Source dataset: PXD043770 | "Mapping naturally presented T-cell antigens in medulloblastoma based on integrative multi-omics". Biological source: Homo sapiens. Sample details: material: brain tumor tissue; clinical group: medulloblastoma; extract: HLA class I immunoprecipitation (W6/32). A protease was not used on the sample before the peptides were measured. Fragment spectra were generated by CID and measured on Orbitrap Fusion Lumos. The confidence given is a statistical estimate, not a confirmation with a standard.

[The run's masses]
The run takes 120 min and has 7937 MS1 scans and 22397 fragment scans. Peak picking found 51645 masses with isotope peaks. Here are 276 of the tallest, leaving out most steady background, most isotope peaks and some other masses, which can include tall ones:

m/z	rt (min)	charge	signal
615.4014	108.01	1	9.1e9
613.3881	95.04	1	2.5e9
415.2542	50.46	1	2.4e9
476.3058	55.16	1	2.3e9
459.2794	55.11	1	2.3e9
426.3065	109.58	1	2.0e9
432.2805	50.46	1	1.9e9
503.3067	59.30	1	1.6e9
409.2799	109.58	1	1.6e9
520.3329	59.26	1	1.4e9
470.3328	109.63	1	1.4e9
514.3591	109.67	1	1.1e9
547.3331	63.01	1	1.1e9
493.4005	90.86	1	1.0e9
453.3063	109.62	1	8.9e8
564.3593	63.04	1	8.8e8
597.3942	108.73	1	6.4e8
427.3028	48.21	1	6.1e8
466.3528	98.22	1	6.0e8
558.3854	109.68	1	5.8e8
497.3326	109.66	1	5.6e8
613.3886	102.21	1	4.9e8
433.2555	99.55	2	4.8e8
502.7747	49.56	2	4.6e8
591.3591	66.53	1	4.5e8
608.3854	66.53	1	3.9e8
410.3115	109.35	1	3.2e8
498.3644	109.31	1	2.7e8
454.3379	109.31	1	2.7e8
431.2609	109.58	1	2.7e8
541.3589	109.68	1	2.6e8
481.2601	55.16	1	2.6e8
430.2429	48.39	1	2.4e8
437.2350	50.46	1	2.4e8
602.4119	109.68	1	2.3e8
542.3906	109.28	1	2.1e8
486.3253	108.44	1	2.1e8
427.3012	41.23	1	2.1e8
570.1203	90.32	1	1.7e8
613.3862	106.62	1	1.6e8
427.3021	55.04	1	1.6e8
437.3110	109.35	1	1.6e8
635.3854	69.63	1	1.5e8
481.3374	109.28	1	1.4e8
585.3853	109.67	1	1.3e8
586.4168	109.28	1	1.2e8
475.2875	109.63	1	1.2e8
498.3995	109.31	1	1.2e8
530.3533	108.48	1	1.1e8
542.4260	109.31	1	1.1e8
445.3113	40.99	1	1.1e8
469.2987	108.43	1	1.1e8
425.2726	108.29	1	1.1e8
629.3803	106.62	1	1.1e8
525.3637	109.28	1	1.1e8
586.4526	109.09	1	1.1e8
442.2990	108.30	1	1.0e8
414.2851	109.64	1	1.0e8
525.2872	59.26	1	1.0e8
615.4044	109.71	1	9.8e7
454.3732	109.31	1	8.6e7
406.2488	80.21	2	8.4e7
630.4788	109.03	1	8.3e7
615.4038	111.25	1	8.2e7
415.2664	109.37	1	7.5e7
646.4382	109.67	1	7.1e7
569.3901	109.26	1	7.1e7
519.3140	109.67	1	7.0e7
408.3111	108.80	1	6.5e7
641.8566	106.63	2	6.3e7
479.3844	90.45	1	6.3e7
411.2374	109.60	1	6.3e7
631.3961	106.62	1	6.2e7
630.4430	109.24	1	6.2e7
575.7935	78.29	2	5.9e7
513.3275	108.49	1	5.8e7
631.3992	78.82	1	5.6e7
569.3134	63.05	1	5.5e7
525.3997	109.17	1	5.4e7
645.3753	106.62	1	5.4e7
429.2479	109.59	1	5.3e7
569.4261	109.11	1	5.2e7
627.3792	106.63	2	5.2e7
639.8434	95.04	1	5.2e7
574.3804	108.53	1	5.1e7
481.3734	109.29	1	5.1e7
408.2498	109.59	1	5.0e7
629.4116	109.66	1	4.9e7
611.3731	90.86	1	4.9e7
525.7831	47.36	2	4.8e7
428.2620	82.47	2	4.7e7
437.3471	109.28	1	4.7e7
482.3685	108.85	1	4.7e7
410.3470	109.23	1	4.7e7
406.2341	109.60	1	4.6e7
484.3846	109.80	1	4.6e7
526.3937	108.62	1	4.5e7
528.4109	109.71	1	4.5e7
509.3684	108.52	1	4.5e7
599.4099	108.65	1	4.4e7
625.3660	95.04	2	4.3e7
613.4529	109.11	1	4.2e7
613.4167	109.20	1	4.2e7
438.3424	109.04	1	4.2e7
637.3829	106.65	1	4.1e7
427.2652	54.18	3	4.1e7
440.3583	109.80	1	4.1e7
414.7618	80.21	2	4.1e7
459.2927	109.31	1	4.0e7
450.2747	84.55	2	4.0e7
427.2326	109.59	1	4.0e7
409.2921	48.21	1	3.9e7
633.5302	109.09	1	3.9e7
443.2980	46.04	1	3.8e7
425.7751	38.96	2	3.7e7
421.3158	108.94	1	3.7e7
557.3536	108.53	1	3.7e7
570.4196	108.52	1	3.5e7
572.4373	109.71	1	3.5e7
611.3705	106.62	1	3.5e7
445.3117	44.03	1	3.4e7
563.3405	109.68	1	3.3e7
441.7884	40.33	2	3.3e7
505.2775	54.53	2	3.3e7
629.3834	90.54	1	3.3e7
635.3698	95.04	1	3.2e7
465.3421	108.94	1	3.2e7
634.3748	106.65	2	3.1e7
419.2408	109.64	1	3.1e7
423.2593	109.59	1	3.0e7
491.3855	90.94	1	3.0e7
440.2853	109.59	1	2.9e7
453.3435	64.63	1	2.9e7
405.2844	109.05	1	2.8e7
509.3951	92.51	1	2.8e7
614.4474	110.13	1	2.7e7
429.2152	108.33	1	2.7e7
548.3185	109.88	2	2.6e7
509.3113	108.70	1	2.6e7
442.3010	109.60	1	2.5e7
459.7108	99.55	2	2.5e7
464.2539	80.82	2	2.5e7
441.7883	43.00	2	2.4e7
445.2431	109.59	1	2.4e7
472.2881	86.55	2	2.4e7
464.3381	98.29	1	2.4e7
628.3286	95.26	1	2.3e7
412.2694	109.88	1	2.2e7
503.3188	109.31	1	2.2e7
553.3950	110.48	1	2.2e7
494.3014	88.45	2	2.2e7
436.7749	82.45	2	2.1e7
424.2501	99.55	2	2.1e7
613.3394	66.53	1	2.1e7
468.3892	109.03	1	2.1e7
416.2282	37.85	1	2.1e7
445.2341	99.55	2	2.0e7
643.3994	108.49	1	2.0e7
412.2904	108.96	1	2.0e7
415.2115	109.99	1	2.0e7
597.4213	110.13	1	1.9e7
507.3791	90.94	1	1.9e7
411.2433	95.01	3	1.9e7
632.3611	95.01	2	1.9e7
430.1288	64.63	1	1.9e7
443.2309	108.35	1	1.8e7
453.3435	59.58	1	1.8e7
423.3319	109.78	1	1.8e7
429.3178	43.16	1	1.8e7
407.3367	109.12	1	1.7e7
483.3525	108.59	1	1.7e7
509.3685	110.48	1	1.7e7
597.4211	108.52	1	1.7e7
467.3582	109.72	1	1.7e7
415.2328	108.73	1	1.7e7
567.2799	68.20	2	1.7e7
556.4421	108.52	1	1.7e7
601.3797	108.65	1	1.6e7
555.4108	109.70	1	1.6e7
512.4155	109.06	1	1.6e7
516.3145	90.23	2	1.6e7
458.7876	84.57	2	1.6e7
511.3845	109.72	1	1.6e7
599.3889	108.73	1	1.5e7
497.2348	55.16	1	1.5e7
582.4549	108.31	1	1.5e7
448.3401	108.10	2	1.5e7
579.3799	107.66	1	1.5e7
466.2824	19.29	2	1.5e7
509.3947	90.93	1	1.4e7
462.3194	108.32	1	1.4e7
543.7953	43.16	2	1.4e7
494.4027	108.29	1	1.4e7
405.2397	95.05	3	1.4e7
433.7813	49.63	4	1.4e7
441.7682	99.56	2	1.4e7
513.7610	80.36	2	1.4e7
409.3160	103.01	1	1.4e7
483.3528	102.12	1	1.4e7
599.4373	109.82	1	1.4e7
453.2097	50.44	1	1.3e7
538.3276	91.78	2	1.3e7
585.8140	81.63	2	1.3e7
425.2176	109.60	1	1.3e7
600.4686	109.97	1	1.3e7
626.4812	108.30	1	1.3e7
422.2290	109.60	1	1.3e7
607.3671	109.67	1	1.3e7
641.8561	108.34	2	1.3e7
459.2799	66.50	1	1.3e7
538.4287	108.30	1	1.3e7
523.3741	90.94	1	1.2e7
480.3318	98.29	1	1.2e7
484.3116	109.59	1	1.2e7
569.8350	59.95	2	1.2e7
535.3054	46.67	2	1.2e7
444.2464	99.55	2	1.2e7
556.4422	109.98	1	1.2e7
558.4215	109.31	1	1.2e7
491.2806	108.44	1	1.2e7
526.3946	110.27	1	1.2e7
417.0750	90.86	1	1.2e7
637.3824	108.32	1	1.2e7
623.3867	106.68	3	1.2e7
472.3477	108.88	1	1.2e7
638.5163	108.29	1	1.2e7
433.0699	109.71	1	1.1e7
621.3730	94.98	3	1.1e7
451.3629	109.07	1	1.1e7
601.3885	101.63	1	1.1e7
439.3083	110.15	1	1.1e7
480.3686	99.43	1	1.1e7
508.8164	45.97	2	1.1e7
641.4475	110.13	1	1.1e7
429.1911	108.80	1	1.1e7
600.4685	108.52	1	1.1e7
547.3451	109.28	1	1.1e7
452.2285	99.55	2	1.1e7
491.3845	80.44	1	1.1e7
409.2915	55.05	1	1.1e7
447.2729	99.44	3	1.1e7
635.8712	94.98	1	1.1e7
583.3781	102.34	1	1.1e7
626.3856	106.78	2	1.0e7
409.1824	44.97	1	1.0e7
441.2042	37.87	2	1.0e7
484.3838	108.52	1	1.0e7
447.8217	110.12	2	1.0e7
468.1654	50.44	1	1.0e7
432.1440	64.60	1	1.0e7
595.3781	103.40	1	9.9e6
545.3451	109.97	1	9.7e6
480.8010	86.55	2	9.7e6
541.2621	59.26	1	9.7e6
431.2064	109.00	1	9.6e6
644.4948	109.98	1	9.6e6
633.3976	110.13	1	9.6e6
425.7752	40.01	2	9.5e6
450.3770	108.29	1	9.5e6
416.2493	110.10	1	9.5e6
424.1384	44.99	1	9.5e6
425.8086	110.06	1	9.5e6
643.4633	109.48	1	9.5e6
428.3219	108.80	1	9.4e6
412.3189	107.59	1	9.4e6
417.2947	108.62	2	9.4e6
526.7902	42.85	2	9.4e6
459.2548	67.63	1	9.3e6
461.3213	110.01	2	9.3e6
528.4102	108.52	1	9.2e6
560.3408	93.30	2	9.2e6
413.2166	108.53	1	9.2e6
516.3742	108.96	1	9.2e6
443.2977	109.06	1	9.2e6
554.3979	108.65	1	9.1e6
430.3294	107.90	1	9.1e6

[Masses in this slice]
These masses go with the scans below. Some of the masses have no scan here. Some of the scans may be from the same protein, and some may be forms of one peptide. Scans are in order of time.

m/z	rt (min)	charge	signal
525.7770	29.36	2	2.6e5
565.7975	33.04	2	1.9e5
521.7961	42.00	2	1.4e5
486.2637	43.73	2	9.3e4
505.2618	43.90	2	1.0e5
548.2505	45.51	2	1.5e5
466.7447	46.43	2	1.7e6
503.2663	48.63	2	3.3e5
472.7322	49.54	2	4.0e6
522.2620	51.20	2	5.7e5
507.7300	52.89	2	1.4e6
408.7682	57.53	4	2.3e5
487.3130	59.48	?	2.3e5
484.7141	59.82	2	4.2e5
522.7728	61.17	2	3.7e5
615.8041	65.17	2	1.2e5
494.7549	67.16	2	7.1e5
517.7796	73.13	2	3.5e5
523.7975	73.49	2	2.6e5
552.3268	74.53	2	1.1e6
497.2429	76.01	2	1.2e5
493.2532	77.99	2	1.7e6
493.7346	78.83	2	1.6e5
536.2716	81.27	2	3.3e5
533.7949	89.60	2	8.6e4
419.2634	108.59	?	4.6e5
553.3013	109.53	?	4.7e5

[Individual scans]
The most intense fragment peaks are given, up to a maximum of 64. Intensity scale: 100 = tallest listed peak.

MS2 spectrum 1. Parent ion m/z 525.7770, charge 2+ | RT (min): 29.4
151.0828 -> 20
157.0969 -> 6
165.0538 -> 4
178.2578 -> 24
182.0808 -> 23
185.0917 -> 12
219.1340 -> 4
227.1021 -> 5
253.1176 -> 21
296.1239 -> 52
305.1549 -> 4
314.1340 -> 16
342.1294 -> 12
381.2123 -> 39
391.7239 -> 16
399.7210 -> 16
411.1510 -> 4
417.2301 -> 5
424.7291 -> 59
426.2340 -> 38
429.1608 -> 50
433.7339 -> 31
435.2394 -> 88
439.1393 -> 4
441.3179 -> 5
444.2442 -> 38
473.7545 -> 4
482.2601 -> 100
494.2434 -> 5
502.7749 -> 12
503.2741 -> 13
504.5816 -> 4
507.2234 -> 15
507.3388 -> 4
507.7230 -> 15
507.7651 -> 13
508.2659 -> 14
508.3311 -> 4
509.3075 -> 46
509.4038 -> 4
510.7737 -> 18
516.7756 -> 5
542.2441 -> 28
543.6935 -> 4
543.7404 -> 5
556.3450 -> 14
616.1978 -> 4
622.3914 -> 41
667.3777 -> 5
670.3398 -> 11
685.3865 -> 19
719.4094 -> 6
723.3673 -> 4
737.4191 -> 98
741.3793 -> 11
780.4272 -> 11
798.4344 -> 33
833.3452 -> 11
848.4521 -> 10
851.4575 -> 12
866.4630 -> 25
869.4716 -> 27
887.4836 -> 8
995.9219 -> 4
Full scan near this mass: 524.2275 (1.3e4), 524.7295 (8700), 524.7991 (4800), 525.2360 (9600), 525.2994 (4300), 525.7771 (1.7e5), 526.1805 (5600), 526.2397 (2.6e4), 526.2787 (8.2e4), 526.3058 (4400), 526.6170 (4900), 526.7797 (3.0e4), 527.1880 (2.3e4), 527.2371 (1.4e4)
What it could be:
* SPEDIKKAY [almost certain]
Protein: DnaJ homolog subfamily B member 6 (DNAJB6, O75190) (or a close relative)
Assigned peaks: y8++ at 482.26 | y6 at 737.42 | b8++ at 435.24 | y7-H2O++ at 424.73 | b3-H2O at 296.12 | b4 at 429.16 | y4 at 509.31 | y5 at 622.39 | y3 at 381.21 | b8-H2O++ at 426.23 | b7 at 798.43 | y7++ at 433.73 | b5 at 542.24 | b8 at 869.47 | y7 at 866.46 | y1 at 182.08 | y2 at 253.12 | b3 at 314.13 | b7++ at 399.72 | b2 at 185.09 | int(PED) at 342.13 | b8-H2O at 851.46 | b6 at 670.34 | b7-H2O at 780.43 | y7-H2O at 848.45 | a2 at 157.10 | y6-H2O at 719.41 | int(IKKA) at 441.32 | precursor-H2O++ at 516.78 | int(PE) at 227.10 | b4-H2O at 411.15

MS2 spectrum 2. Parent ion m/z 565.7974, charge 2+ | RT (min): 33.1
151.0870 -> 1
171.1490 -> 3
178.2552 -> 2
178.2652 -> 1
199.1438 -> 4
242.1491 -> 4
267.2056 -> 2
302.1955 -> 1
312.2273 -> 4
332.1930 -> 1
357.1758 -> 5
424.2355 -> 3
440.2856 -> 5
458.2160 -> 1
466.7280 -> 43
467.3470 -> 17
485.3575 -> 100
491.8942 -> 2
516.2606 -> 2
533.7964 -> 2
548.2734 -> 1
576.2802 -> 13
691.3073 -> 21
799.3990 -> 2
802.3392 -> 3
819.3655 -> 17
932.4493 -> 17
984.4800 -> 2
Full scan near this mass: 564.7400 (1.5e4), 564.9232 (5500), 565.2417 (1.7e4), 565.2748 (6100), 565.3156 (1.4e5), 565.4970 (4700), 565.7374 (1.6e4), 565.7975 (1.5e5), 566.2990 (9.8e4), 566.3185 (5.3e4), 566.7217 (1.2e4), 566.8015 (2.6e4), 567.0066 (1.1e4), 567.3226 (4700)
What it could be:
* VVIQDPM[Oxidation]GQK [almost certain]
Protein: Filamin-A (FLNA, P21333)
Assigned peaks: y8++ at 466.73 | y6 at 691.31 | y8 at 932.45 | y7 at 819.37 | y5 at 576.28 | int(IQD) at 357.18 | b4 at 440.29 | b2 at 199.14 | b3 at 312.23 | int(IQ) at 242.15 | a2 at 171.15 | y7-NH3 at 802.34 | b9 at 984.48 | precursor-CH4SO++ at 533.80 | y9++ at 516.26 | b7 at 799.40 | y8-NH3++ at 458.22 | y3 at 332.19

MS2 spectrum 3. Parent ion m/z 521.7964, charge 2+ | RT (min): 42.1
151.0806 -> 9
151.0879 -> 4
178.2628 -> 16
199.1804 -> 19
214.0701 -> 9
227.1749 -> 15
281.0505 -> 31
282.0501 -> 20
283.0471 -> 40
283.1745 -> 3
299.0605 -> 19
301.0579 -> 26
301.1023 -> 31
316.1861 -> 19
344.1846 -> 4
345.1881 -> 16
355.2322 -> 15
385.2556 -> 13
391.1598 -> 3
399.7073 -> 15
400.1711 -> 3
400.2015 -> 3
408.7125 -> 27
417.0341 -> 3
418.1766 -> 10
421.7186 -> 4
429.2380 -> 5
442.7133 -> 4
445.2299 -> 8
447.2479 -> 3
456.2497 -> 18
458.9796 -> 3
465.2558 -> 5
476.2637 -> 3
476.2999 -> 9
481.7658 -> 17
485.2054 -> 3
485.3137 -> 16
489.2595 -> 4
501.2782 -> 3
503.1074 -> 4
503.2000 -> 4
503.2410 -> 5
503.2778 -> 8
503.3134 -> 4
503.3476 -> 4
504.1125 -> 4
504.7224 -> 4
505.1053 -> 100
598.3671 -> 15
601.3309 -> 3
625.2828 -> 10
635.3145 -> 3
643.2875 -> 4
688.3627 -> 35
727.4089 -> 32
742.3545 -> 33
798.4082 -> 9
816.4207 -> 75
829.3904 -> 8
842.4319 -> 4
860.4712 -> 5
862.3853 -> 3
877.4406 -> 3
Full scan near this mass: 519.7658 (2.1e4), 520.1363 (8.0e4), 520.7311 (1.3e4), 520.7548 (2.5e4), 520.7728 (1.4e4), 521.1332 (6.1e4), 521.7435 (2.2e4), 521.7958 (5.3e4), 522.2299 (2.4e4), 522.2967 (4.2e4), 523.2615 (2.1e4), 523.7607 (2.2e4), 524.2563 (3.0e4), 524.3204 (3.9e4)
What it could be:
* IIQSREPSL [almost certain]
Protein: Bromodomain-containing protein 4 (BRD4, O60885) (or a close relative)
Assigned peaks: y7 at 816.42 | y6 at 688.36 | b6 at 727.41 | y7++ at 408.71 | a2 at 199.18 | y3 at 316.19 | b8++ at 456.25 | b5 at 598.37 | b2 at 227.17 | b3 at 355.23 | y7-H2O++ at 399.71 | y7-H2O at 798.41 | y4 at 445.23 | y8++ at 465.26 | y5 at 601.33 | b8-H2O++ at 447.25 | y7-NH3++ at 400.20

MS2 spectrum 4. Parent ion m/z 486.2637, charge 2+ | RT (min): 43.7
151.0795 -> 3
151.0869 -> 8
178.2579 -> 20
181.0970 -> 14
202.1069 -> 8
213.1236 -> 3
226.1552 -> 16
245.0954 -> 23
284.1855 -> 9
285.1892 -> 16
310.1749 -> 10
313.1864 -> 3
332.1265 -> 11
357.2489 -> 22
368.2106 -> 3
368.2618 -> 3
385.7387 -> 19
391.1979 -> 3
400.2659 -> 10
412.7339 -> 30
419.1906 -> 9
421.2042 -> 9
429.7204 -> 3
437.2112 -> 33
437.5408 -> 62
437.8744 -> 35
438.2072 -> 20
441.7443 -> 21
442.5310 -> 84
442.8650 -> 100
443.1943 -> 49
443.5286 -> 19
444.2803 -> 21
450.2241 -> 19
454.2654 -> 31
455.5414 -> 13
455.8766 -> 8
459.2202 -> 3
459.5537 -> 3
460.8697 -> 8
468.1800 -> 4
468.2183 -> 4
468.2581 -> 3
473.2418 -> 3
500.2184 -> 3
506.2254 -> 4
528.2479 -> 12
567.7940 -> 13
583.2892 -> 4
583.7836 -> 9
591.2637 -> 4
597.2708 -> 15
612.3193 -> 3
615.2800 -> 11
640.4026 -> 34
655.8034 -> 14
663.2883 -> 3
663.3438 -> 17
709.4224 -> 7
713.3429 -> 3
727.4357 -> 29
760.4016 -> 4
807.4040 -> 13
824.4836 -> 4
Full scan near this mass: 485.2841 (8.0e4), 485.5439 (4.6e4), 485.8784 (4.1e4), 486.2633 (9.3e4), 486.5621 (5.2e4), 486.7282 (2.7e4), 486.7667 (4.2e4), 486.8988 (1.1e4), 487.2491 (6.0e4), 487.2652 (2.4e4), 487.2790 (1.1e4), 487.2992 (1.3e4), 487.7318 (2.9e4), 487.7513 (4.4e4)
What it could be:
* M[Oxidation]PSPVSPKL [almost certain]
Protein: AF4/FMR2 family member 4 (AFF4, Q9UHB7)
Assigned peaks: y6 at 640.40 | precursor-CH4SO++ at 454.27 | y7 at 727.44 | b2 at 245.10 | y3 at 357.25 | y4 at 444.28 | b6-H2O at 597.27 | b2-CH4SO at 181.10 | b5 at 528.25 | b3 at 332.13 | b6 at 615.28 | y7-H2O at 709.42 | y8 at 824.48

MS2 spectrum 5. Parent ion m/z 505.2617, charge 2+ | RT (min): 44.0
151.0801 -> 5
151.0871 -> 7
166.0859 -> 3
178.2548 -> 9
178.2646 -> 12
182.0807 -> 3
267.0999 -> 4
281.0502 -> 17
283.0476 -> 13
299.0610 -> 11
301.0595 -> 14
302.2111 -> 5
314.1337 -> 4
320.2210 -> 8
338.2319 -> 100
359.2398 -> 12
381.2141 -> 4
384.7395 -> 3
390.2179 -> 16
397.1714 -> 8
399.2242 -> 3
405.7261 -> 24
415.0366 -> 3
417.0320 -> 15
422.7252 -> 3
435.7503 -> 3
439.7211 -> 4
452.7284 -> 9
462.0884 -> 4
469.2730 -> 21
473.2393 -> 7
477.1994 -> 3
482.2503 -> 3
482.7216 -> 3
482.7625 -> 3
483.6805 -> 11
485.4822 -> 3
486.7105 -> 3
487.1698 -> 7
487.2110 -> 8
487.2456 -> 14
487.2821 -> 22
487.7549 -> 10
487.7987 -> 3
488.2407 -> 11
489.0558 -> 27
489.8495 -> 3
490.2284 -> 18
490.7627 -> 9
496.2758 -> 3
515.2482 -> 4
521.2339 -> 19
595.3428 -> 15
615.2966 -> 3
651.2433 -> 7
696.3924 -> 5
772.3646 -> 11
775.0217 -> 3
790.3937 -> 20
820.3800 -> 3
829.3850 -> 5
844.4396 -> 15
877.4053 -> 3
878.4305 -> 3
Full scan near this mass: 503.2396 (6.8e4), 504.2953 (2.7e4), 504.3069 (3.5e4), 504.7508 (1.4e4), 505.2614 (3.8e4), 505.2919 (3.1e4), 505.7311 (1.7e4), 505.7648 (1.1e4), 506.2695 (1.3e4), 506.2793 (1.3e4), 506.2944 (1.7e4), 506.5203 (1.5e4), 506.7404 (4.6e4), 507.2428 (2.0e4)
What it could be:
* DPTTVTKTF [highly likely]
Protein: Pericentriolar material 1 protein (PCM1, Q15154)
Assigned peaks: y7-H2O++ at 390.22 | b8 at 844.44 | y5 at 595.34 | b4-H2O at 397.17 | y6 at 696.39 | b3 at 314.13 | b8++ at 422.73 | y1 at 166.09 | b6 at 615.30 | y4 at 496.28 | y7++ at 399.22

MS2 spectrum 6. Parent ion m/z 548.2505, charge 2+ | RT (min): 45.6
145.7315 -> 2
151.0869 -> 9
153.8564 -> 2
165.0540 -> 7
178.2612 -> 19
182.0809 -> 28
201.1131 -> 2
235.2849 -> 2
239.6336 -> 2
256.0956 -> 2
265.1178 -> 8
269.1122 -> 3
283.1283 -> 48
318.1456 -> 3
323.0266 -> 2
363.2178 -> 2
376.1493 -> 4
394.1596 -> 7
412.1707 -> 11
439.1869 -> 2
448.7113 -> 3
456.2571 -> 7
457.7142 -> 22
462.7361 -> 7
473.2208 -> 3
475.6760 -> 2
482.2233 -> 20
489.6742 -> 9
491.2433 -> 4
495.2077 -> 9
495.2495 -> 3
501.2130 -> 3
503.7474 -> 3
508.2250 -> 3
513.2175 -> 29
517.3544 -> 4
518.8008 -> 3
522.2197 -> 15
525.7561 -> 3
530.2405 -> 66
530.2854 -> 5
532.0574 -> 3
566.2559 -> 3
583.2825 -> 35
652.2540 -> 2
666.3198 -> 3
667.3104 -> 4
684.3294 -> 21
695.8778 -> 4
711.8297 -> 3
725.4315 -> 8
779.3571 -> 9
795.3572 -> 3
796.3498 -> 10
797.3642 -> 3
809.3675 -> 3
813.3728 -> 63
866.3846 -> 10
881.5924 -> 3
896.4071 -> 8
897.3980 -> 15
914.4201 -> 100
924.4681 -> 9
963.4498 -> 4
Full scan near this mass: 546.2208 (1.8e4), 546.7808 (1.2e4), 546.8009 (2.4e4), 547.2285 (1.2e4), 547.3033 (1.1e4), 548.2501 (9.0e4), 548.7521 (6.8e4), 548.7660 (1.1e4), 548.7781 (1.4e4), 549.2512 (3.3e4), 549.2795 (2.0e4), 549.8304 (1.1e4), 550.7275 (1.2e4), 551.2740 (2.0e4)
What it could be:
* NPSGNLTETY [almost certain]
Protein: Filamin-A (FLNA, P21333)
Assigned peaks: b9 at 914.42 | b8 at 813.37 | y2 at 283.13 | b6 at 583.28 | y4 at 513.22 | y1 at 182.08 | b7 at 684.33 | b9-NH3 at 897.40 | y3 at 412.17 | b8-NH3 at 796.35 | y8-H2O at 866.38 | y4-H2O at 495.21 | y7-H2O at 779.36 | y2-H2O at 265.12 | b9-H2O at 896.41 | y3-H2O at 394.16 | b6-NH3 at 566.26 | b8-H2O at 795.36 | b7-H2O at 666.32 | y7 at 797.36

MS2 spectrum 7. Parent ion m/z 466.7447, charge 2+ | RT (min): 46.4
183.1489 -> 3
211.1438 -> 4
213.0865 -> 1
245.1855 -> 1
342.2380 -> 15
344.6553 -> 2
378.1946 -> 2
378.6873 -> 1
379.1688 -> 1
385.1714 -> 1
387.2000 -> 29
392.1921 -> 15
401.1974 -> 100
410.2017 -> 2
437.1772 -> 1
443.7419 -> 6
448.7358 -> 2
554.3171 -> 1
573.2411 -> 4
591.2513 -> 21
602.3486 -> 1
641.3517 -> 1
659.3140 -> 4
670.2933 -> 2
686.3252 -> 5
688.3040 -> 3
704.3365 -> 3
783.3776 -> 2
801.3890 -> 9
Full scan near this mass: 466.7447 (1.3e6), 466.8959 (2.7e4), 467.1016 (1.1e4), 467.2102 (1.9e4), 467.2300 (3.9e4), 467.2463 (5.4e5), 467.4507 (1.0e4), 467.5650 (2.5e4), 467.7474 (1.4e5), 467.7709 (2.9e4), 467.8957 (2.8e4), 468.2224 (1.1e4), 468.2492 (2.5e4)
What it could be:
* GPHSPDPLL [almost certain]
Protein: Cdc42 effector protein 4 (CDC42EP4, Q9H3Q1)
Assigned peaks: b8++ at 401.20 | b6 at 591.25 | y3 at 342.24 | b8-H2O++ at 392.19 | b8 at 801.39 | int(PL) at 211.14 | b6-H2O at 573.24 | int(PL-CO) at 183.15 | b7 at 688.30 | b7-H2O at 670.29 | b8-H2O at 783.38 | b7++ at 344.66 | int(HSPD) at 437.18 | y5 at 554.32 | b4 at 379.17 | y6 at 641.35 | y2 at 245.19 | int(PD) at 213.09

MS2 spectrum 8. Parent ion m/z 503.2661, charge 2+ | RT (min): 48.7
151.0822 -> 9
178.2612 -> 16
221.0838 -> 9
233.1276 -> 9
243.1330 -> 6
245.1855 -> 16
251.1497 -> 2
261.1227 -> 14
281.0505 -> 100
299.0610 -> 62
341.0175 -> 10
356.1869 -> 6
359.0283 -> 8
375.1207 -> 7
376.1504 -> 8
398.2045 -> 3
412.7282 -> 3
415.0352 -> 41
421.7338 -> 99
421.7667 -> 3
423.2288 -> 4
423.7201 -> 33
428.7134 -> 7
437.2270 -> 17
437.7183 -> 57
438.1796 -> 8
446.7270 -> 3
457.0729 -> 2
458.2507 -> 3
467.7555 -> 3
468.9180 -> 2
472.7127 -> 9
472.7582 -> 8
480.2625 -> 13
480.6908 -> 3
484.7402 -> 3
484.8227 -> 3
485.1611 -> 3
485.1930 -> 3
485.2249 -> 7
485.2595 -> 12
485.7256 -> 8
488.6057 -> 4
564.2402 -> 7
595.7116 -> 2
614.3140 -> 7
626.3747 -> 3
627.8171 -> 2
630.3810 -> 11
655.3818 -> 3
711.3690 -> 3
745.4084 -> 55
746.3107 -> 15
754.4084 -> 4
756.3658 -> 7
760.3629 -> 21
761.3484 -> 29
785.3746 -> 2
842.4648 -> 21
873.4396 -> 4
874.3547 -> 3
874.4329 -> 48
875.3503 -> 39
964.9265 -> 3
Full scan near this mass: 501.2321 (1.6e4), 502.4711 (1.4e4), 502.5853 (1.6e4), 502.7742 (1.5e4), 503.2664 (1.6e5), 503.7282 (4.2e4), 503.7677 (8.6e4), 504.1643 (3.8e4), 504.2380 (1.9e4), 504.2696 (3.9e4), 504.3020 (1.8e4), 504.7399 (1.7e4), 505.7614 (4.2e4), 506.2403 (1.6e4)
What it could be:
* YPDGKAEIL [almost certain]
Protein: Rap guanine nucleotide exchange factor 2 (RAPGEF2, Q9Y4G8)
Assigned peaks: y8++ at 421.73 | b8++ at 437.72 | y7 at 745.41 | b8 at 874.43 | b7 at 761.35 | y8 at 842.46 | y2 at 245.19 | b2 at 261.12 | y6 at 630.38 | a2 at 233.13 | b3 at 376.15 | b8-H2O++ at 428.71 | int(EI) at 243.13 | int(PDGK) at 398.20 | y8-H2O++ at 412.73

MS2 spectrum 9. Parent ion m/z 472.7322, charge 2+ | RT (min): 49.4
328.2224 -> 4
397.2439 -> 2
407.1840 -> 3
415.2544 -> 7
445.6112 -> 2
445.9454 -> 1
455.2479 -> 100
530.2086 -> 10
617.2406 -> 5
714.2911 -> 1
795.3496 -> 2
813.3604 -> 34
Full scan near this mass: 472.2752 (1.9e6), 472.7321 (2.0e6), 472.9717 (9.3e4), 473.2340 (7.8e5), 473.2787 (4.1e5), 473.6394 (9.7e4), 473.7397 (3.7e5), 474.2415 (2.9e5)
What it could be:
* SPDTESPVL [almost certain]
Protein: Pericentriolar material 1 protein (PCM1, Q15154)
Assigned peaks: b8 at 813.36 | b5 at 530.21 | y4 at 415.25 | b6 at 617.24 | y3 at 328.22 | y4-H2O at 397.24 | b8-H2O at 795.35 | b7 at 714.29

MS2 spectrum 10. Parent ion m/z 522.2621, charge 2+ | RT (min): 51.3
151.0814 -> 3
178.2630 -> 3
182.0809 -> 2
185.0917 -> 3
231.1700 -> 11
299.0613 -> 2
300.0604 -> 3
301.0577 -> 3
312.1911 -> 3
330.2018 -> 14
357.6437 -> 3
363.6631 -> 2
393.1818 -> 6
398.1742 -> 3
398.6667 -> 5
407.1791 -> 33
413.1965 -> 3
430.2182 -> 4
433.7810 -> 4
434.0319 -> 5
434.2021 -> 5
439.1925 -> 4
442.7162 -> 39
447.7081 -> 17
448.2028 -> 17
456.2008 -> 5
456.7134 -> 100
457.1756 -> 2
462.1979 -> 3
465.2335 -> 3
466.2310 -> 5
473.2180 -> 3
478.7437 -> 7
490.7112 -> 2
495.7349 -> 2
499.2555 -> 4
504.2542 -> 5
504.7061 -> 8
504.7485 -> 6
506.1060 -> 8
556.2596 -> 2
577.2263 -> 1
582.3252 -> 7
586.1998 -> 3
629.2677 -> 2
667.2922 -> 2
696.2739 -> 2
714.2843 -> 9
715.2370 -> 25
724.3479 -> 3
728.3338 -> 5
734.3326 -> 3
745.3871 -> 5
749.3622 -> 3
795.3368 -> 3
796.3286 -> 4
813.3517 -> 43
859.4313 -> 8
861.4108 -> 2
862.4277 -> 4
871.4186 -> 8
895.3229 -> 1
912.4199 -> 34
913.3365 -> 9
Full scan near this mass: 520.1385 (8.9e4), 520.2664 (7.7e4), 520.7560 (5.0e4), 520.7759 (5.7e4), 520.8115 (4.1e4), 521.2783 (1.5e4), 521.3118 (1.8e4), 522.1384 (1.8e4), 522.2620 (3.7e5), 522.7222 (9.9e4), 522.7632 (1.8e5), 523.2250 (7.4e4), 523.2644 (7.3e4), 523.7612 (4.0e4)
What it could be:
* SPNYDHVVL [almost certain]
Protein: Eukaryotic translation initiation factor 3 subunit I (EIF3I, Q13347)
Assigned peaks: b8++ at 456.71 | b7 at 813.35 | b8 at 912.42 | b7++ at 407.18 | b8-H2O++ at 447.71 | b8-NH3++ at 448.20 | y2 at 231.17 | b6 at 714.28 | y7 at 859.43 | y8++ at 478.74 | y5 at 582.33 | y6 at 745.39 | a4 at 434.20 | b7-NH3++ at 398.67 | b7-NH3 at 796.33 | y7++ at 430.22 | b7-H2O at 795.34 | b4 at 462.20 | b6++ at 357.64 | b2 at 185.09 | b7-H2O++ at 398.17 | b6-H2O at 696.27 | b5 at 577.23
Likely interfering peptide: TAFDVAEKY, 2+, precursor 522.26. Ions: y1 at 182.08 | y6 at 724.35 | b7 at 734.33 | b8 at 862.43 | y7 at 871.42

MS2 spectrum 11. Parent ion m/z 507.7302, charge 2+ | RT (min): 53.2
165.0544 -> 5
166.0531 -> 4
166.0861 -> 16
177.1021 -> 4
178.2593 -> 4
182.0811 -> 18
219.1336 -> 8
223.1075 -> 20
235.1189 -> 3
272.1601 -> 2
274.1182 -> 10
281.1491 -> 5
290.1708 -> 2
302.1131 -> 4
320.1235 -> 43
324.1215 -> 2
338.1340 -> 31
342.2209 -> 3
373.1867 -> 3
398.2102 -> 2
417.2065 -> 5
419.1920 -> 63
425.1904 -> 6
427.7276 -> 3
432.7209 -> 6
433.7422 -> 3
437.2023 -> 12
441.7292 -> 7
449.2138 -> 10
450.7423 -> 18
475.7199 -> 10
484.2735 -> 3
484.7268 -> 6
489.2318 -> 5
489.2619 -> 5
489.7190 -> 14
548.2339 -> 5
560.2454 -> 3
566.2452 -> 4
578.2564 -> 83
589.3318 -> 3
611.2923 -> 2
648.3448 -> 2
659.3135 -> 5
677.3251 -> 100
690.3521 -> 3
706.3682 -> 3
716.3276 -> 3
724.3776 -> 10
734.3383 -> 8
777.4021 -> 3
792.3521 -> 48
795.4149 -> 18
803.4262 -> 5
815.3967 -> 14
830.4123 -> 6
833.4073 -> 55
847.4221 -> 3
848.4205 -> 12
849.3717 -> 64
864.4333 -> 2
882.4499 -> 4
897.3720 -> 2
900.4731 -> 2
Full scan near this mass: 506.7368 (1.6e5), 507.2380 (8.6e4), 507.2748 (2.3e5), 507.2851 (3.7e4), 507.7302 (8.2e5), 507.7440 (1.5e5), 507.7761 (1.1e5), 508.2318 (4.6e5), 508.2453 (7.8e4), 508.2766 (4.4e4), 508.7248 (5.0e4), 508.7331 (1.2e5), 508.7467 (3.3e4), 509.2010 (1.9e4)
What it could be:
* HPDVEVDGF [almost certain]
Protein: Poly [ADP-ribose] polymerase 1 (PARP1, P09874)
Assigned peaks: b6 at 677.33 | b5 at 578.26 | b8 at 849.37 | y4-H2O at 419.19 | b7 at 792.35 | y3-H2O at 320.12 | y3 at 338.13 | y2 at 223.11 | y1 at 166.09 | y4 at 437.20 | b4 at 449.21 | b8++ at 425.19 | b6-H2O at 659.31 | y5-H2O at 548.23 | y5 at 566.25 | b5-H2O at 560.25 | b2 at 235.12

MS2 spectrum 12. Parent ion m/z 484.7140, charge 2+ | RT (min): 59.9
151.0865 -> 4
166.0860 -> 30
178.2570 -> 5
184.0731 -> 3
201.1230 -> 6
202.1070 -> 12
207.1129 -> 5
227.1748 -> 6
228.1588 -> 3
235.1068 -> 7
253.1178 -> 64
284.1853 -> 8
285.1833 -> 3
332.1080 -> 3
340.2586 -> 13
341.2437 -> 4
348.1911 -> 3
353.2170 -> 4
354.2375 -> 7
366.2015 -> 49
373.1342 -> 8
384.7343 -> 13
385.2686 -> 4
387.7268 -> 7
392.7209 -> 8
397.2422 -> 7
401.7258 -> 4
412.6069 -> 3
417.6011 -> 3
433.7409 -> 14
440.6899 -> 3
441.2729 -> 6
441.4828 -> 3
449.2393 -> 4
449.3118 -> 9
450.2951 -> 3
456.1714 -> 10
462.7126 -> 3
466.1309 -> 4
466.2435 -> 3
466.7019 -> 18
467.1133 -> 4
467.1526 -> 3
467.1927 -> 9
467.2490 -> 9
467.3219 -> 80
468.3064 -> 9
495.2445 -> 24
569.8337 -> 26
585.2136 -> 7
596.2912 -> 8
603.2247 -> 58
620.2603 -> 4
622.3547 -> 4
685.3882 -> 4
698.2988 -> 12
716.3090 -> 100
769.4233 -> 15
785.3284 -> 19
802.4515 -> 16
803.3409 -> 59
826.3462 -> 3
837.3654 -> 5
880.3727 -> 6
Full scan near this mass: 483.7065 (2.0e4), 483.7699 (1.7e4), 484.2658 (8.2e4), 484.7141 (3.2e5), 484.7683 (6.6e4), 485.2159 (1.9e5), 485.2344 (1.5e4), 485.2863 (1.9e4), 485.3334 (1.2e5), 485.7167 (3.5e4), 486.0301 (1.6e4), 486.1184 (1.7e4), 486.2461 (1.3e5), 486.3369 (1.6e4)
What it could be:
* AADDTEISF [almost certain]
Protein: Drebrin-like protein (DBNL, Q9UJU6)
Assigned peaks: b7 at 716.31 | y2 at 253.12 | b8 at 803.34 | b6 at 603.22 | y3 at 366.20 | y1 at 166.09 | y4 at 495.24 | b8-H2O at 785.33 | b7-H2O at 698.30 | b5-H2O at 456.17 | b4 at 373.13 | y5 at 596.29 | y2-H2O at 235.11 | b6-H2O at 585.21 | int(IS) at 201.12 | y3-H2O at 348.19 | int(DDT) at 332.11 | y7 at 826.35

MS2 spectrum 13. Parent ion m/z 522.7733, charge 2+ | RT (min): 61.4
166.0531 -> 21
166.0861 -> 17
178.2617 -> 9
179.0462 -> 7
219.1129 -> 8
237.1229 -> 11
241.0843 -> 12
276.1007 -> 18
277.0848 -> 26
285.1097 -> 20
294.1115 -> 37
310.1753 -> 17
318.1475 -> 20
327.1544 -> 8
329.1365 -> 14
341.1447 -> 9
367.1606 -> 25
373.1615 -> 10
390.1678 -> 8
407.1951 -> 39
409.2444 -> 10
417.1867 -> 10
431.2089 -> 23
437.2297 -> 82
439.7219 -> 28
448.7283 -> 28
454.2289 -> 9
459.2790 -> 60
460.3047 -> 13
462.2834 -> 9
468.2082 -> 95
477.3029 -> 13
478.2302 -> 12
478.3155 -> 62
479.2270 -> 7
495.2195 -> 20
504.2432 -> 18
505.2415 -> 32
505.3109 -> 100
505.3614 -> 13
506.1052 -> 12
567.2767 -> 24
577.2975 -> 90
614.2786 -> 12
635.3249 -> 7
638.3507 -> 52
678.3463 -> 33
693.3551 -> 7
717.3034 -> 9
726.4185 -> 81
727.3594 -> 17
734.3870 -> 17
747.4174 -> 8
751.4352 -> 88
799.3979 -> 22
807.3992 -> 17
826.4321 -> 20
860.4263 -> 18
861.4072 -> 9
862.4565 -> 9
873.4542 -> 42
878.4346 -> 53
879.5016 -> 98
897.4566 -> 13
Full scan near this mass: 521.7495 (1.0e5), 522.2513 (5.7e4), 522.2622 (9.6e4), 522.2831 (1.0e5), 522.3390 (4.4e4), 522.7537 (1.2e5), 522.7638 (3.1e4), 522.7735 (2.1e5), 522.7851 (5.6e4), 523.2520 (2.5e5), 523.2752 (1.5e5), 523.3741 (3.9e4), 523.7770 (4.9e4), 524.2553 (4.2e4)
What it could be:
* LPAGDALLQM[Oxidation] [highly likely]
Protein: Elongation factor 2 (EEF2, P13639)
Assigned peaks: b8 at 751.44 | b7 at 638.35 | y3 at 407.20 | y2 at 294.11 | y2-NH3 at 277.08 | y1 at 166.05 | y2-H2O at 276.10 | int(PAGD) at 341.14 | b5 at 454.23 | y3-NH3 at 390.17
Likely interfering peptide: GLM[Oxidation]GFIVYK, 2+, precursor 522.28. Ions: y2 at 310.18 | b3 at 318.15 | y3 at 409.24 | b6 at 635.32 | y6 at 726.42 | b7 at 734.39 | y7 at 873.45 | b8 at 897.46

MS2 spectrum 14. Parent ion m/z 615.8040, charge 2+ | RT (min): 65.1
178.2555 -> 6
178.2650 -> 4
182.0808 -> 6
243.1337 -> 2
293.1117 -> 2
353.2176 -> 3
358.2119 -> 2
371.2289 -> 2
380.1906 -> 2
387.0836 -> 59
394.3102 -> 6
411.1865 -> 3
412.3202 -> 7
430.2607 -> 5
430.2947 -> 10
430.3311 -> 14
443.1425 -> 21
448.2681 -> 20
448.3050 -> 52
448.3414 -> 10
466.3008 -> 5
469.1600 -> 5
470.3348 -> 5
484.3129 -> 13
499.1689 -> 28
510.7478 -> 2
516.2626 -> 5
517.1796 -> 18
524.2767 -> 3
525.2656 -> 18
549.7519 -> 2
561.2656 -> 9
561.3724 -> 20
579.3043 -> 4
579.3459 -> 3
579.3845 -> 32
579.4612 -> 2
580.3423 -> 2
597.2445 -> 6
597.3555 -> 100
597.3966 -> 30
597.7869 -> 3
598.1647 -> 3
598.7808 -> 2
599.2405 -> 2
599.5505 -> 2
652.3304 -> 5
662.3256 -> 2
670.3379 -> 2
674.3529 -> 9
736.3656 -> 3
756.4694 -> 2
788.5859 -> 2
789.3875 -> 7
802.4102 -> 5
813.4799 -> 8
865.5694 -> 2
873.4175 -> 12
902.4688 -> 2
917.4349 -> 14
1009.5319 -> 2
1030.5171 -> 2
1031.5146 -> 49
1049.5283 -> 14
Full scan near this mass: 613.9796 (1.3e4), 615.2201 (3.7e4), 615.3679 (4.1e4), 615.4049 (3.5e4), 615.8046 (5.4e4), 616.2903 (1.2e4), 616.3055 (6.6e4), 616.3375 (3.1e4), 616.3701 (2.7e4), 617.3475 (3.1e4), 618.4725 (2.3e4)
What it could be:
* EAIDQLHLEY [almost certain]
Protein: Alpha-actinin-4 (ACTN4, O43707)
Assigned peaks: b9-H2O at 1031.51 | b9++ at 525.27 | b9 at 1049.53 | y7 at 917.43 | y4 at 561.27 | y5 at 674.35 | b7-H2O at 789.39 | y1 at 182.08 | b6-H2O at 652.33 | y6 at 802.41 | b9-H2O++ at 516.26 | b4-H2O at 411.19 | y8 at 1030.52 | y2-H2O at 293.11 | int(HLE) at 380.19 | b8-H2O at 902.47 | b6 at 670.34

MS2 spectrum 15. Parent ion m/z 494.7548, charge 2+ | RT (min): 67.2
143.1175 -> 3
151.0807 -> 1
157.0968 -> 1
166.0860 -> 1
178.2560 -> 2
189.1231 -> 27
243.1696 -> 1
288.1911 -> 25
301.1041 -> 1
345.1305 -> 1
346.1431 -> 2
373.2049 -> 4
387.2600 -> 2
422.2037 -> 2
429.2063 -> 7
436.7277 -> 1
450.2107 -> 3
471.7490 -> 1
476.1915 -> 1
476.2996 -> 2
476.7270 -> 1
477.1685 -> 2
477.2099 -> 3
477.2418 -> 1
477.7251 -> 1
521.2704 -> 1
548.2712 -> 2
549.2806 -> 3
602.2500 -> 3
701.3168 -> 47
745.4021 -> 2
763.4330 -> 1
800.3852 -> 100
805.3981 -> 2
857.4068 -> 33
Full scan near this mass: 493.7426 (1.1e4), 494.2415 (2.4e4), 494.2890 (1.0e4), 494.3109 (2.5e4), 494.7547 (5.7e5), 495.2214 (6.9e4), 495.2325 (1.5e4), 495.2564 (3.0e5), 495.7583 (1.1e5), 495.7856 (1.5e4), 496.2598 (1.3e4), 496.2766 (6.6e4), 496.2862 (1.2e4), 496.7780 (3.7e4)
What it could be:
* LPDM[Oxidation]EVVGL [almost certain]
Protein: Cytoplasmic dynein 1 heavy chain 1 (DYNC1H1, Q14204)
Assigned peaks: b7 at 800.39 | b6 at 701.32 | b8 at 857.41 | y2 at 189.12 | y3 at 288.19 | b5 at 602.25 | y4 at 387.26 | int(VG) at 157.10

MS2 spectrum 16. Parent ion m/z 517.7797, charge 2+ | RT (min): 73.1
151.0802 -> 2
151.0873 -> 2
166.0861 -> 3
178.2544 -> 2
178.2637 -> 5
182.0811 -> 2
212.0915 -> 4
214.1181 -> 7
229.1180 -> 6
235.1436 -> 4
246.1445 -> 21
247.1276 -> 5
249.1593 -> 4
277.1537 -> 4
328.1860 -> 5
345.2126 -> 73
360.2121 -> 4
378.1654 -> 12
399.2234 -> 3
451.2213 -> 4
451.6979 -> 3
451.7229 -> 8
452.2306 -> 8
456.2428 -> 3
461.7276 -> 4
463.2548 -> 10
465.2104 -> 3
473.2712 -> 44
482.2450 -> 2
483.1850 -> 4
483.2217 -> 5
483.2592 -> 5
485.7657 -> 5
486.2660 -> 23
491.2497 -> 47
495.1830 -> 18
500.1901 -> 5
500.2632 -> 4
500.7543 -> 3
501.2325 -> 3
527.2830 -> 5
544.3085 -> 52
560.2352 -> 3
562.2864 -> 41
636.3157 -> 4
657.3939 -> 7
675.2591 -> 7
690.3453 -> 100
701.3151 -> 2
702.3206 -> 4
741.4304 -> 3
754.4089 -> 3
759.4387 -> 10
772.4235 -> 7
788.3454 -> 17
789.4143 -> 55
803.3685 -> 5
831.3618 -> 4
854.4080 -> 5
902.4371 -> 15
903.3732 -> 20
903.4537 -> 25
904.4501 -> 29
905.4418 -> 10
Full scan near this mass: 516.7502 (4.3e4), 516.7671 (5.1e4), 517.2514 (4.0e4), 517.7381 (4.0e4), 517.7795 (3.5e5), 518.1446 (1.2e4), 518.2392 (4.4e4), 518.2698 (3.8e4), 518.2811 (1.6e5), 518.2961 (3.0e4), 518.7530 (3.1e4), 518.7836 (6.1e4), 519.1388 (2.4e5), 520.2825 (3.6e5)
What it could be:
* VYDIAQVNL [almost certain]
Protein: Poly [ADP-ribose] polymerase 1 (PARP1, P09874)
Assigned peaks: b6 at 690.35 | y3 at 345.21 | b7 at 789.41 | y5 at 544.31 | b4 at 491.25 | y4 at 473.27 | b5 at 562.29 | b8 at 903.45 | y2 at 246.14 | b3 at 378.17 | a4 at 463.25 | y6 at 657.39 | int(VN) at 214.12 | y7 at 772.42 | y2-NH3 at 229.12 | y5-NH3 at 527.28 | y3-NH3 at 328.19 | a2 at 235.14 | y4-NH3 at 456.24 | y7-H2O at 754.41

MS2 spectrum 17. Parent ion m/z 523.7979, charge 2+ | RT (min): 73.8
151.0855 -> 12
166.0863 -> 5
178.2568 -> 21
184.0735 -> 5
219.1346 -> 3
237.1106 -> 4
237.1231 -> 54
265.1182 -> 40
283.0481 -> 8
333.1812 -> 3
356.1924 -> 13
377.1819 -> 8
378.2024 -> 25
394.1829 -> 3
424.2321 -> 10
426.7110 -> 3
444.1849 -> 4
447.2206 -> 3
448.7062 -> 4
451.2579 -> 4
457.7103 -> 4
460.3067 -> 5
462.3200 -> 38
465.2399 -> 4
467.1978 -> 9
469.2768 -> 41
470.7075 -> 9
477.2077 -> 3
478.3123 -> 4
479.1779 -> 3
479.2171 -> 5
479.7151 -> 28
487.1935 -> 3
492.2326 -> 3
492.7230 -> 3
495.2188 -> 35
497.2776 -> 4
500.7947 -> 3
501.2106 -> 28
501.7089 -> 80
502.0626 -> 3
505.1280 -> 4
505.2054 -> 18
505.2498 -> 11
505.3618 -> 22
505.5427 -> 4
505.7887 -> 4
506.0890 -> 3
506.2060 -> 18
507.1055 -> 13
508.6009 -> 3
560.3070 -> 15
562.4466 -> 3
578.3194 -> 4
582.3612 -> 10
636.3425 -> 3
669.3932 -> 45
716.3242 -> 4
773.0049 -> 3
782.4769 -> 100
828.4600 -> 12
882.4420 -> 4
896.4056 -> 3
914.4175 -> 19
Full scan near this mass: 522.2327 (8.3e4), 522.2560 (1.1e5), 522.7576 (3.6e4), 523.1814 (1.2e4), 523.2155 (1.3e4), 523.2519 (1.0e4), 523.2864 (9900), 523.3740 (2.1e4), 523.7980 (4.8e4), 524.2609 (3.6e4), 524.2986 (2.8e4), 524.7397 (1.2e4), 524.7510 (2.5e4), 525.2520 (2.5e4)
What it could be:
* YTLSLPAVSP-[Amidated] [highly likely]
Protein: Melanoma-associated antigen C3 (MAGEC3, Q8TD91)
Assigned peaks: y8 at 782.48 | a2 at 237.12 | y7 at 669.39 | y5 at 469.28 | b2 at 265.12 | b3 at 378.20 | b5-H2O at 560.31 | y6 at 582.36 | b5 at 578.32 | b4-H2O at 447.22

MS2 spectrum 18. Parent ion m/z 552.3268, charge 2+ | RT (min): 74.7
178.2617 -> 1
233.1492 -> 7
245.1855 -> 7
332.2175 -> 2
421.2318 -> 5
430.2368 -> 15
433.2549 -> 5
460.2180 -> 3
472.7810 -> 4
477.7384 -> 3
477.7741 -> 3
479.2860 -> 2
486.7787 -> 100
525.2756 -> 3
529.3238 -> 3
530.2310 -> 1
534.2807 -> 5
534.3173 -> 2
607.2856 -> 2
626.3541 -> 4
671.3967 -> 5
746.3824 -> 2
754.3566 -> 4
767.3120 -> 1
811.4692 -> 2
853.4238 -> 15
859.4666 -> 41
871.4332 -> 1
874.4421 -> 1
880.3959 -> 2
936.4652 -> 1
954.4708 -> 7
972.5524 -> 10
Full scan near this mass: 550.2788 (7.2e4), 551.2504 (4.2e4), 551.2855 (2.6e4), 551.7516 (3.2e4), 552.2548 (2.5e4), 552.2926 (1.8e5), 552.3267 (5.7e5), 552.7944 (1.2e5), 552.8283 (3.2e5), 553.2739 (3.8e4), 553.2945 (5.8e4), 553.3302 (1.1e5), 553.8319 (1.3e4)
What it could be:
* RYLPDTLLL [almost certain]
Protein: Catechol O-methyltransferase (COMT, P21964)
Assigned peaks: b8++ at 486.78 | b7 at 859.47 | b7++ at 430.24 | b8 at 972.55 | y2 at 245.19 | b3 at 433.25 | y6 at 671.40 | b7-H2O++ at 421.23 | b8-H2O++ at 477.77 | b6 at 746.38
Likely interfering peptide: EYGKFFVTL, 2+, precursor 552.29. Ions: y2 at 233.15 | y3 at 332.22 | y4 at 479.29 | y5 at 626.35 | y7 at 811.47 | b7 at 871.43

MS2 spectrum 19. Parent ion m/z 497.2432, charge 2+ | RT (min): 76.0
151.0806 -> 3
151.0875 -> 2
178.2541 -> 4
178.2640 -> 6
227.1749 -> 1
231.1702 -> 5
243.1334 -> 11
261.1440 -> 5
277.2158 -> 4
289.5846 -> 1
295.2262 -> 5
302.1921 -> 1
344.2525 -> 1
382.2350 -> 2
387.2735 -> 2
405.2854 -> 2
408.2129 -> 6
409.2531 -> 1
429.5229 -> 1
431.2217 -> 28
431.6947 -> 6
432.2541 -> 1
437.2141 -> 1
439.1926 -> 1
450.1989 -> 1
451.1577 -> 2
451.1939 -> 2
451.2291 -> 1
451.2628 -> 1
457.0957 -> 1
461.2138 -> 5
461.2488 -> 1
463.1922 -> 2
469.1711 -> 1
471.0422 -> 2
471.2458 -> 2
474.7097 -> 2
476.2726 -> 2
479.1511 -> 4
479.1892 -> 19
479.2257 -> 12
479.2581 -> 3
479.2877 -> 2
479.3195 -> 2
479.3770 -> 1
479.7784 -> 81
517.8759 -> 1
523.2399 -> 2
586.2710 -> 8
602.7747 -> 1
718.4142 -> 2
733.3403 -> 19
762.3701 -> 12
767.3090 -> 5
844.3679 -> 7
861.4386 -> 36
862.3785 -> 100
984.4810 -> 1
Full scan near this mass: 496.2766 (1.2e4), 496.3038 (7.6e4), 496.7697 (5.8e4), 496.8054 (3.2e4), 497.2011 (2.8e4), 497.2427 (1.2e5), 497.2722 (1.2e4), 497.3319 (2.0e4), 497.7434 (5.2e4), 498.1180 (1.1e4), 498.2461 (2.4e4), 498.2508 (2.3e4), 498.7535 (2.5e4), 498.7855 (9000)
What it could be:
* IIDEDFEL [highly likely]
* ILDEDFEI [less likely]
The I/L forms fit the peaks equally well.
Protein: Myosin light chain kinase, smooth muscle (MYLK, Q15746) (or a close relative)
Assigned peaks, taking the likeliest candidate: b7 at 862.38 | b6 at 733.34 | y2-H2O at 243.13 | b5 at 586.27 | b7-H2O at 844.37 | y3 at 408.21 | y2 at 261.14 | y6 at 767.31 | b4 at 471.25 | y4 at 523.24 | b2 at 227.17

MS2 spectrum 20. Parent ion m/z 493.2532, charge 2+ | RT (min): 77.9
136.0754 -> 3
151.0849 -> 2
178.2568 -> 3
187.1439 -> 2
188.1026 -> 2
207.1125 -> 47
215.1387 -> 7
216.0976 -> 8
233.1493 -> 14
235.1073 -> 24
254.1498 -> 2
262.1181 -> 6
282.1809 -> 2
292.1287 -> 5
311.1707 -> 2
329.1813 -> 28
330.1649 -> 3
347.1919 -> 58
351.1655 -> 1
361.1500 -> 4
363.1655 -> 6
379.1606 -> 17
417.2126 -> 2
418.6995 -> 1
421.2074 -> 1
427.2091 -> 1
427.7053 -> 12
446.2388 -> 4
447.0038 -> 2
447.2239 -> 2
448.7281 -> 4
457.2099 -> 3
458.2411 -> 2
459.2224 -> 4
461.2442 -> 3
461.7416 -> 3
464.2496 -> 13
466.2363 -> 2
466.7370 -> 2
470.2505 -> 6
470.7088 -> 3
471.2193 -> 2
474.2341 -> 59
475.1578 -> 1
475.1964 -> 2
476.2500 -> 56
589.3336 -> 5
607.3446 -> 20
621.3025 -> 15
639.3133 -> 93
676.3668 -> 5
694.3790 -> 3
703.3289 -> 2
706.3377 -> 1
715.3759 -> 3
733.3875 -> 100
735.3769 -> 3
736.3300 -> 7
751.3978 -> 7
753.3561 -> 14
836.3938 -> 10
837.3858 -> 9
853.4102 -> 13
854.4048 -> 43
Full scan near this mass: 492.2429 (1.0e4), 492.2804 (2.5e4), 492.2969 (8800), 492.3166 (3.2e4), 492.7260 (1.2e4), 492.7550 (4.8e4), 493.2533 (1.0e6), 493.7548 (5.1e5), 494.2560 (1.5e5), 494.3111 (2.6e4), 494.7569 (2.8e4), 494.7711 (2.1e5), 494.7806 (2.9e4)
What it could be:
* AYGSLFNTI [almost certain]
Protein: Kynurenine--oxoglutarate transaminase 3 (KYAT3, Q6YP21)
Assigned peaks: y7-H2O at 733.39 | b6 at 639.31 | b5-H2O at 474.23 | y3 at 347.19 | y4-H2O at 476.25 | a2 at 207.11 | b8 at 854.40 | y3-H2O at 329.18 | b2 at 235.11 | y5 at 607.34 | b4 at 379.16 | b6-H2O at 621.30 | y2 at 233.15 | b7 at 753.36 | b8-H2O at 836.39 | int(NT) at 216.10 | y2-H2O at 215.14 | b7-NH3 at 736.33 | y7 at 751.40 | int(FN) at 262.12 | int(FNT) at 363.17 | y5-H2O at 589.33 | y6-H2O at 676.37 | b3 at 292.13 | b4-H2O at 361.15 | y3-NH3 at 330.16 | imm Y at 136.08 | y6 at 694.38 | int(NT-CO) at 188.10 | int(YGSL) at 421.21 | a4 at 351.17

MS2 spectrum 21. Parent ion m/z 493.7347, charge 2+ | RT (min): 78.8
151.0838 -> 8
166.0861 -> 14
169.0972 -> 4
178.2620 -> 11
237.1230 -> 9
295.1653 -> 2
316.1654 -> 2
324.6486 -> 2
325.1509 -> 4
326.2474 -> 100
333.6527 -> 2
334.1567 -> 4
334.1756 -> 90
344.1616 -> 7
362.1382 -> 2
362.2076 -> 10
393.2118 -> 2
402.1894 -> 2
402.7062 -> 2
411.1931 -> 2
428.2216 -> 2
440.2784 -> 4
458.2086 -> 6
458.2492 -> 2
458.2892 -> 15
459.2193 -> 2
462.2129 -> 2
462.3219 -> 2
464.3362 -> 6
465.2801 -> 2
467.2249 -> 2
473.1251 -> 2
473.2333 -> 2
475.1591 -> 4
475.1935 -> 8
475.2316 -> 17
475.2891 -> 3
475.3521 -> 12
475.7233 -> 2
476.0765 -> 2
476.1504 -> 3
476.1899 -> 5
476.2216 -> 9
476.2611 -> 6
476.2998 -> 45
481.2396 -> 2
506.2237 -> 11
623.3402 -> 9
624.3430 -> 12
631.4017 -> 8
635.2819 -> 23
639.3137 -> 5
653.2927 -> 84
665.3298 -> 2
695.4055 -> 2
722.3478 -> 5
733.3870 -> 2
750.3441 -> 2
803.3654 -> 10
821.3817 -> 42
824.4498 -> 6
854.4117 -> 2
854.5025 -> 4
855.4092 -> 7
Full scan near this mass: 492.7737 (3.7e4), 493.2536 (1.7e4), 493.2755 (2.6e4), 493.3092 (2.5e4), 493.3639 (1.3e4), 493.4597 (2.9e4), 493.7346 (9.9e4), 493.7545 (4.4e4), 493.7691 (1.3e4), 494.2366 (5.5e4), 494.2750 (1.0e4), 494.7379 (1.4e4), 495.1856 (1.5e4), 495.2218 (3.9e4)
What it could be:
* TYGPSFPAF [almost certain]
Protein: Ral GTPase-activating protein subunit beta (RALGAPB, Q86X10)
Assigned peaks: y3 at 334.18 | b6 at 653.29 | b8 at 821.38 | b6-H2O at 635.28 | y1 at 166.09 | b5 at 506.22 | b8-H2O at 803.37 | y2 at 237.12 | y7 at 722.35 | int(PA) at 169.10 | y6 at 665.33 | b7 at 750.34 | y3-H2O at 316.17 | y4 at 481.24

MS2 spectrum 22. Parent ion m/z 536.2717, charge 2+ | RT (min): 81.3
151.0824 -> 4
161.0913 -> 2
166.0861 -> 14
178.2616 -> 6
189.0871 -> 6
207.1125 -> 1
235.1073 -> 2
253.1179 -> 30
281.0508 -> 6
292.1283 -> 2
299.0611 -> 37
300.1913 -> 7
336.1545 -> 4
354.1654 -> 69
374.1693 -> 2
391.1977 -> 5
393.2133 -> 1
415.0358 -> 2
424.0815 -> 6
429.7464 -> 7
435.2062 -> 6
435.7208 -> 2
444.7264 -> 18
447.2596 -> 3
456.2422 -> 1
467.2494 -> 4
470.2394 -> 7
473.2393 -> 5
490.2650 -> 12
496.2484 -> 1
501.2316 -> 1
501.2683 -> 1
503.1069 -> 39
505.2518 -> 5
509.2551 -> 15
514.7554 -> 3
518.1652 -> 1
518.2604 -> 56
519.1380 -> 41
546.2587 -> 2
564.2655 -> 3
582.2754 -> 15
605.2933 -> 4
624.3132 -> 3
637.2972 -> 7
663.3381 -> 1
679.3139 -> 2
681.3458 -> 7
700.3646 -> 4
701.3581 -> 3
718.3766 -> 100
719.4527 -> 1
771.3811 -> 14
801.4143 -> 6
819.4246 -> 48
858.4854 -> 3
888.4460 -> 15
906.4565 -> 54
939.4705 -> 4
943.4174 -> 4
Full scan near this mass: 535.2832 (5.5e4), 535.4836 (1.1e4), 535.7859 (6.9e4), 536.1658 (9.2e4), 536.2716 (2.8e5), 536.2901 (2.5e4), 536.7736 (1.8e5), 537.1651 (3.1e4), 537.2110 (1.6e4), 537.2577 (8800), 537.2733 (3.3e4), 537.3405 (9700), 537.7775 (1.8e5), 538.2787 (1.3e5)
What it could be:
* QYVVDLTSF [almost certain]
Protein: Cancer-related nucleoside-triphosphatase (NTPCR, Q9BSD7)
Assigned peaks: b6 at 718.38 | y3 at 354.17 | b8 at 906.46 | b7 at 819.42 | y2 at 253.12 | y5 at 582.28 | b8-H2O at 888.45 | y1 at 166.09 | b4 at 490.27 | y6 at 681.35 | int(TS) at 189.09 | b7-H2O at 801.41 | b3 at 391.20 | b4-NH3 at 473.24 | b5 at 605.29 | y4 at 467.25 | y3-H2O at 336.15 | b6-H2O at 700.36 | y5-H2O at 564.27 | y2-H2O at 235.11 | b2 at 292.13 | b3-NH3 at 374.17 | int(TS-CO) at 161.09 | y6-H2O at 663.34

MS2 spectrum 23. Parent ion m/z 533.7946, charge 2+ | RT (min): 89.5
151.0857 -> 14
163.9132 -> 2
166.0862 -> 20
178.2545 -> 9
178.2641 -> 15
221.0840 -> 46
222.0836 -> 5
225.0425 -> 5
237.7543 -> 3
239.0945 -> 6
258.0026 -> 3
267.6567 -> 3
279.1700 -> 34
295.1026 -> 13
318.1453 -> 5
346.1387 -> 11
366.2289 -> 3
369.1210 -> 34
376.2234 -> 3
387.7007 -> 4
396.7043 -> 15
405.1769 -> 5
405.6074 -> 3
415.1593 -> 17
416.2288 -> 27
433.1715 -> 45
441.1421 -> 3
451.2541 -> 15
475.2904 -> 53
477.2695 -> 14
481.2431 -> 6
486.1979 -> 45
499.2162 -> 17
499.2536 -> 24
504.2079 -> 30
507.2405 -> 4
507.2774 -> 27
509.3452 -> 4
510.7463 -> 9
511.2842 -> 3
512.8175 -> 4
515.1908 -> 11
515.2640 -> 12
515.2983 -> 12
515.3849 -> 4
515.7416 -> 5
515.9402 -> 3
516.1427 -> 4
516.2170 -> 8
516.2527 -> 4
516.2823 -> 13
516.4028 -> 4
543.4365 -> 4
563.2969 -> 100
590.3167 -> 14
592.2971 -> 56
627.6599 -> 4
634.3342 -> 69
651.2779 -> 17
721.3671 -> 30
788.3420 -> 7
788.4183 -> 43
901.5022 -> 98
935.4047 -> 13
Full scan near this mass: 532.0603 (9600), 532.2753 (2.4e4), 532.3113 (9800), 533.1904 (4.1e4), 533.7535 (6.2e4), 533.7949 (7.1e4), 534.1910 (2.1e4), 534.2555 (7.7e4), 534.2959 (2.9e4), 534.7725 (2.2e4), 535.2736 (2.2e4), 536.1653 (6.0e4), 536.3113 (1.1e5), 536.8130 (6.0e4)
What it could be:
* VYLTDPVLF [almost certain]
Protein: Adhesion G protein-coupled receptor L2 (ADGRL2, O95490)
Assigned peaks: b8 at 901.50 | b5 at 592.30 | y4 at 475.29 | b7 at 788.42 | y2 at 279.17 | y1 at 166.09 | b4 at 477.27 | y5 at 590.32 | b3 at 376.22

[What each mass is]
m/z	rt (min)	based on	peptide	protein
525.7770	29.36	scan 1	SPEDIKKAY	DNAJB6 (or a close relative)
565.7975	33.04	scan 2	VVIQDPM[Oxidation]GQK	FLNA
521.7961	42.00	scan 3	IIQSREPSL	BRD4 (or a close relative)
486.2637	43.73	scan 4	M[Oxidation]PSPVSPKL	AFF4
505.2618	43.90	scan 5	DPTTVTKTF	PCM1
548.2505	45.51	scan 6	NPSGNLTETY	FLNA
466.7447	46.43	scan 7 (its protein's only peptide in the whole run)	GPHSPDPLL	CDC42EP4 (rests on one peptide)
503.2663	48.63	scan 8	YPDGKAEIL	RAPGEF2
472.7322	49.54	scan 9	SPDTESPVL	PCM1
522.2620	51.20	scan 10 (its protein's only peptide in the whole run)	SPNYDHVVL	EIF3I (rests on one peptide)
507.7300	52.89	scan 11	HPDVEVDGF	PARP1
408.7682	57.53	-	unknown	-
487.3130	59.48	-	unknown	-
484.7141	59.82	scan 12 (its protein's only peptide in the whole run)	AADDTEISF	DBNL (rests on one peptide)
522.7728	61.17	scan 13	LPAGDALLQM[Oxidation]	EEF2
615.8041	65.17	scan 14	EAIDQLHLEY	ACTN4
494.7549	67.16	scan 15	LPDM[Oxidation]EVVGL	DYNC1H1
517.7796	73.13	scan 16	VYDIAQVNL	PARP1
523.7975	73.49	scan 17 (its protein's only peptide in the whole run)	YTLSLPAVSP-[Amidated]	MAGEC3 (rests on one peptide)
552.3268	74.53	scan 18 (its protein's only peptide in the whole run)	RYLPDTLLL	COMT (rests on one peptide)
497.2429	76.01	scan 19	IIDEDFEL	MYLK (or a close relative)
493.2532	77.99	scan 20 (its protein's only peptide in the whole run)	AYGSLFNTI	KYAT3 (rests on one peptide)
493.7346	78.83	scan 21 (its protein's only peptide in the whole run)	TYGPSFPAF	RALGAPB (rests on one peptide)
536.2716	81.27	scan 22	QYVVDLTSF	NTPCR
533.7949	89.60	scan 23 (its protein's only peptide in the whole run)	VYLTDPVLF	ADGRL2 (rests on one peptide)
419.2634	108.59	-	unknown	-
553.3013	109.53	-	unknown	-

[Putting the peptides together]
- Scans 2 and 6: 2 peptides of Filamin-A (FLNA, P21333). These scans cover residues 418-427 and 1299-1308 of its 2647 residues.
- Scans 5 and 9: 2 peptides of Pericentriolar material 1 protein (PCM1, Q15154). These scans cover residues 1269-1277 and 1935-1943 of its 2024 residues.
- Scans 11 and 16: 2 peptides of Poly [ADP-ribose] polymerase 1 (PARP1, P09874). These scans cover residues 66-74 and 991-999 of its 1014 residues.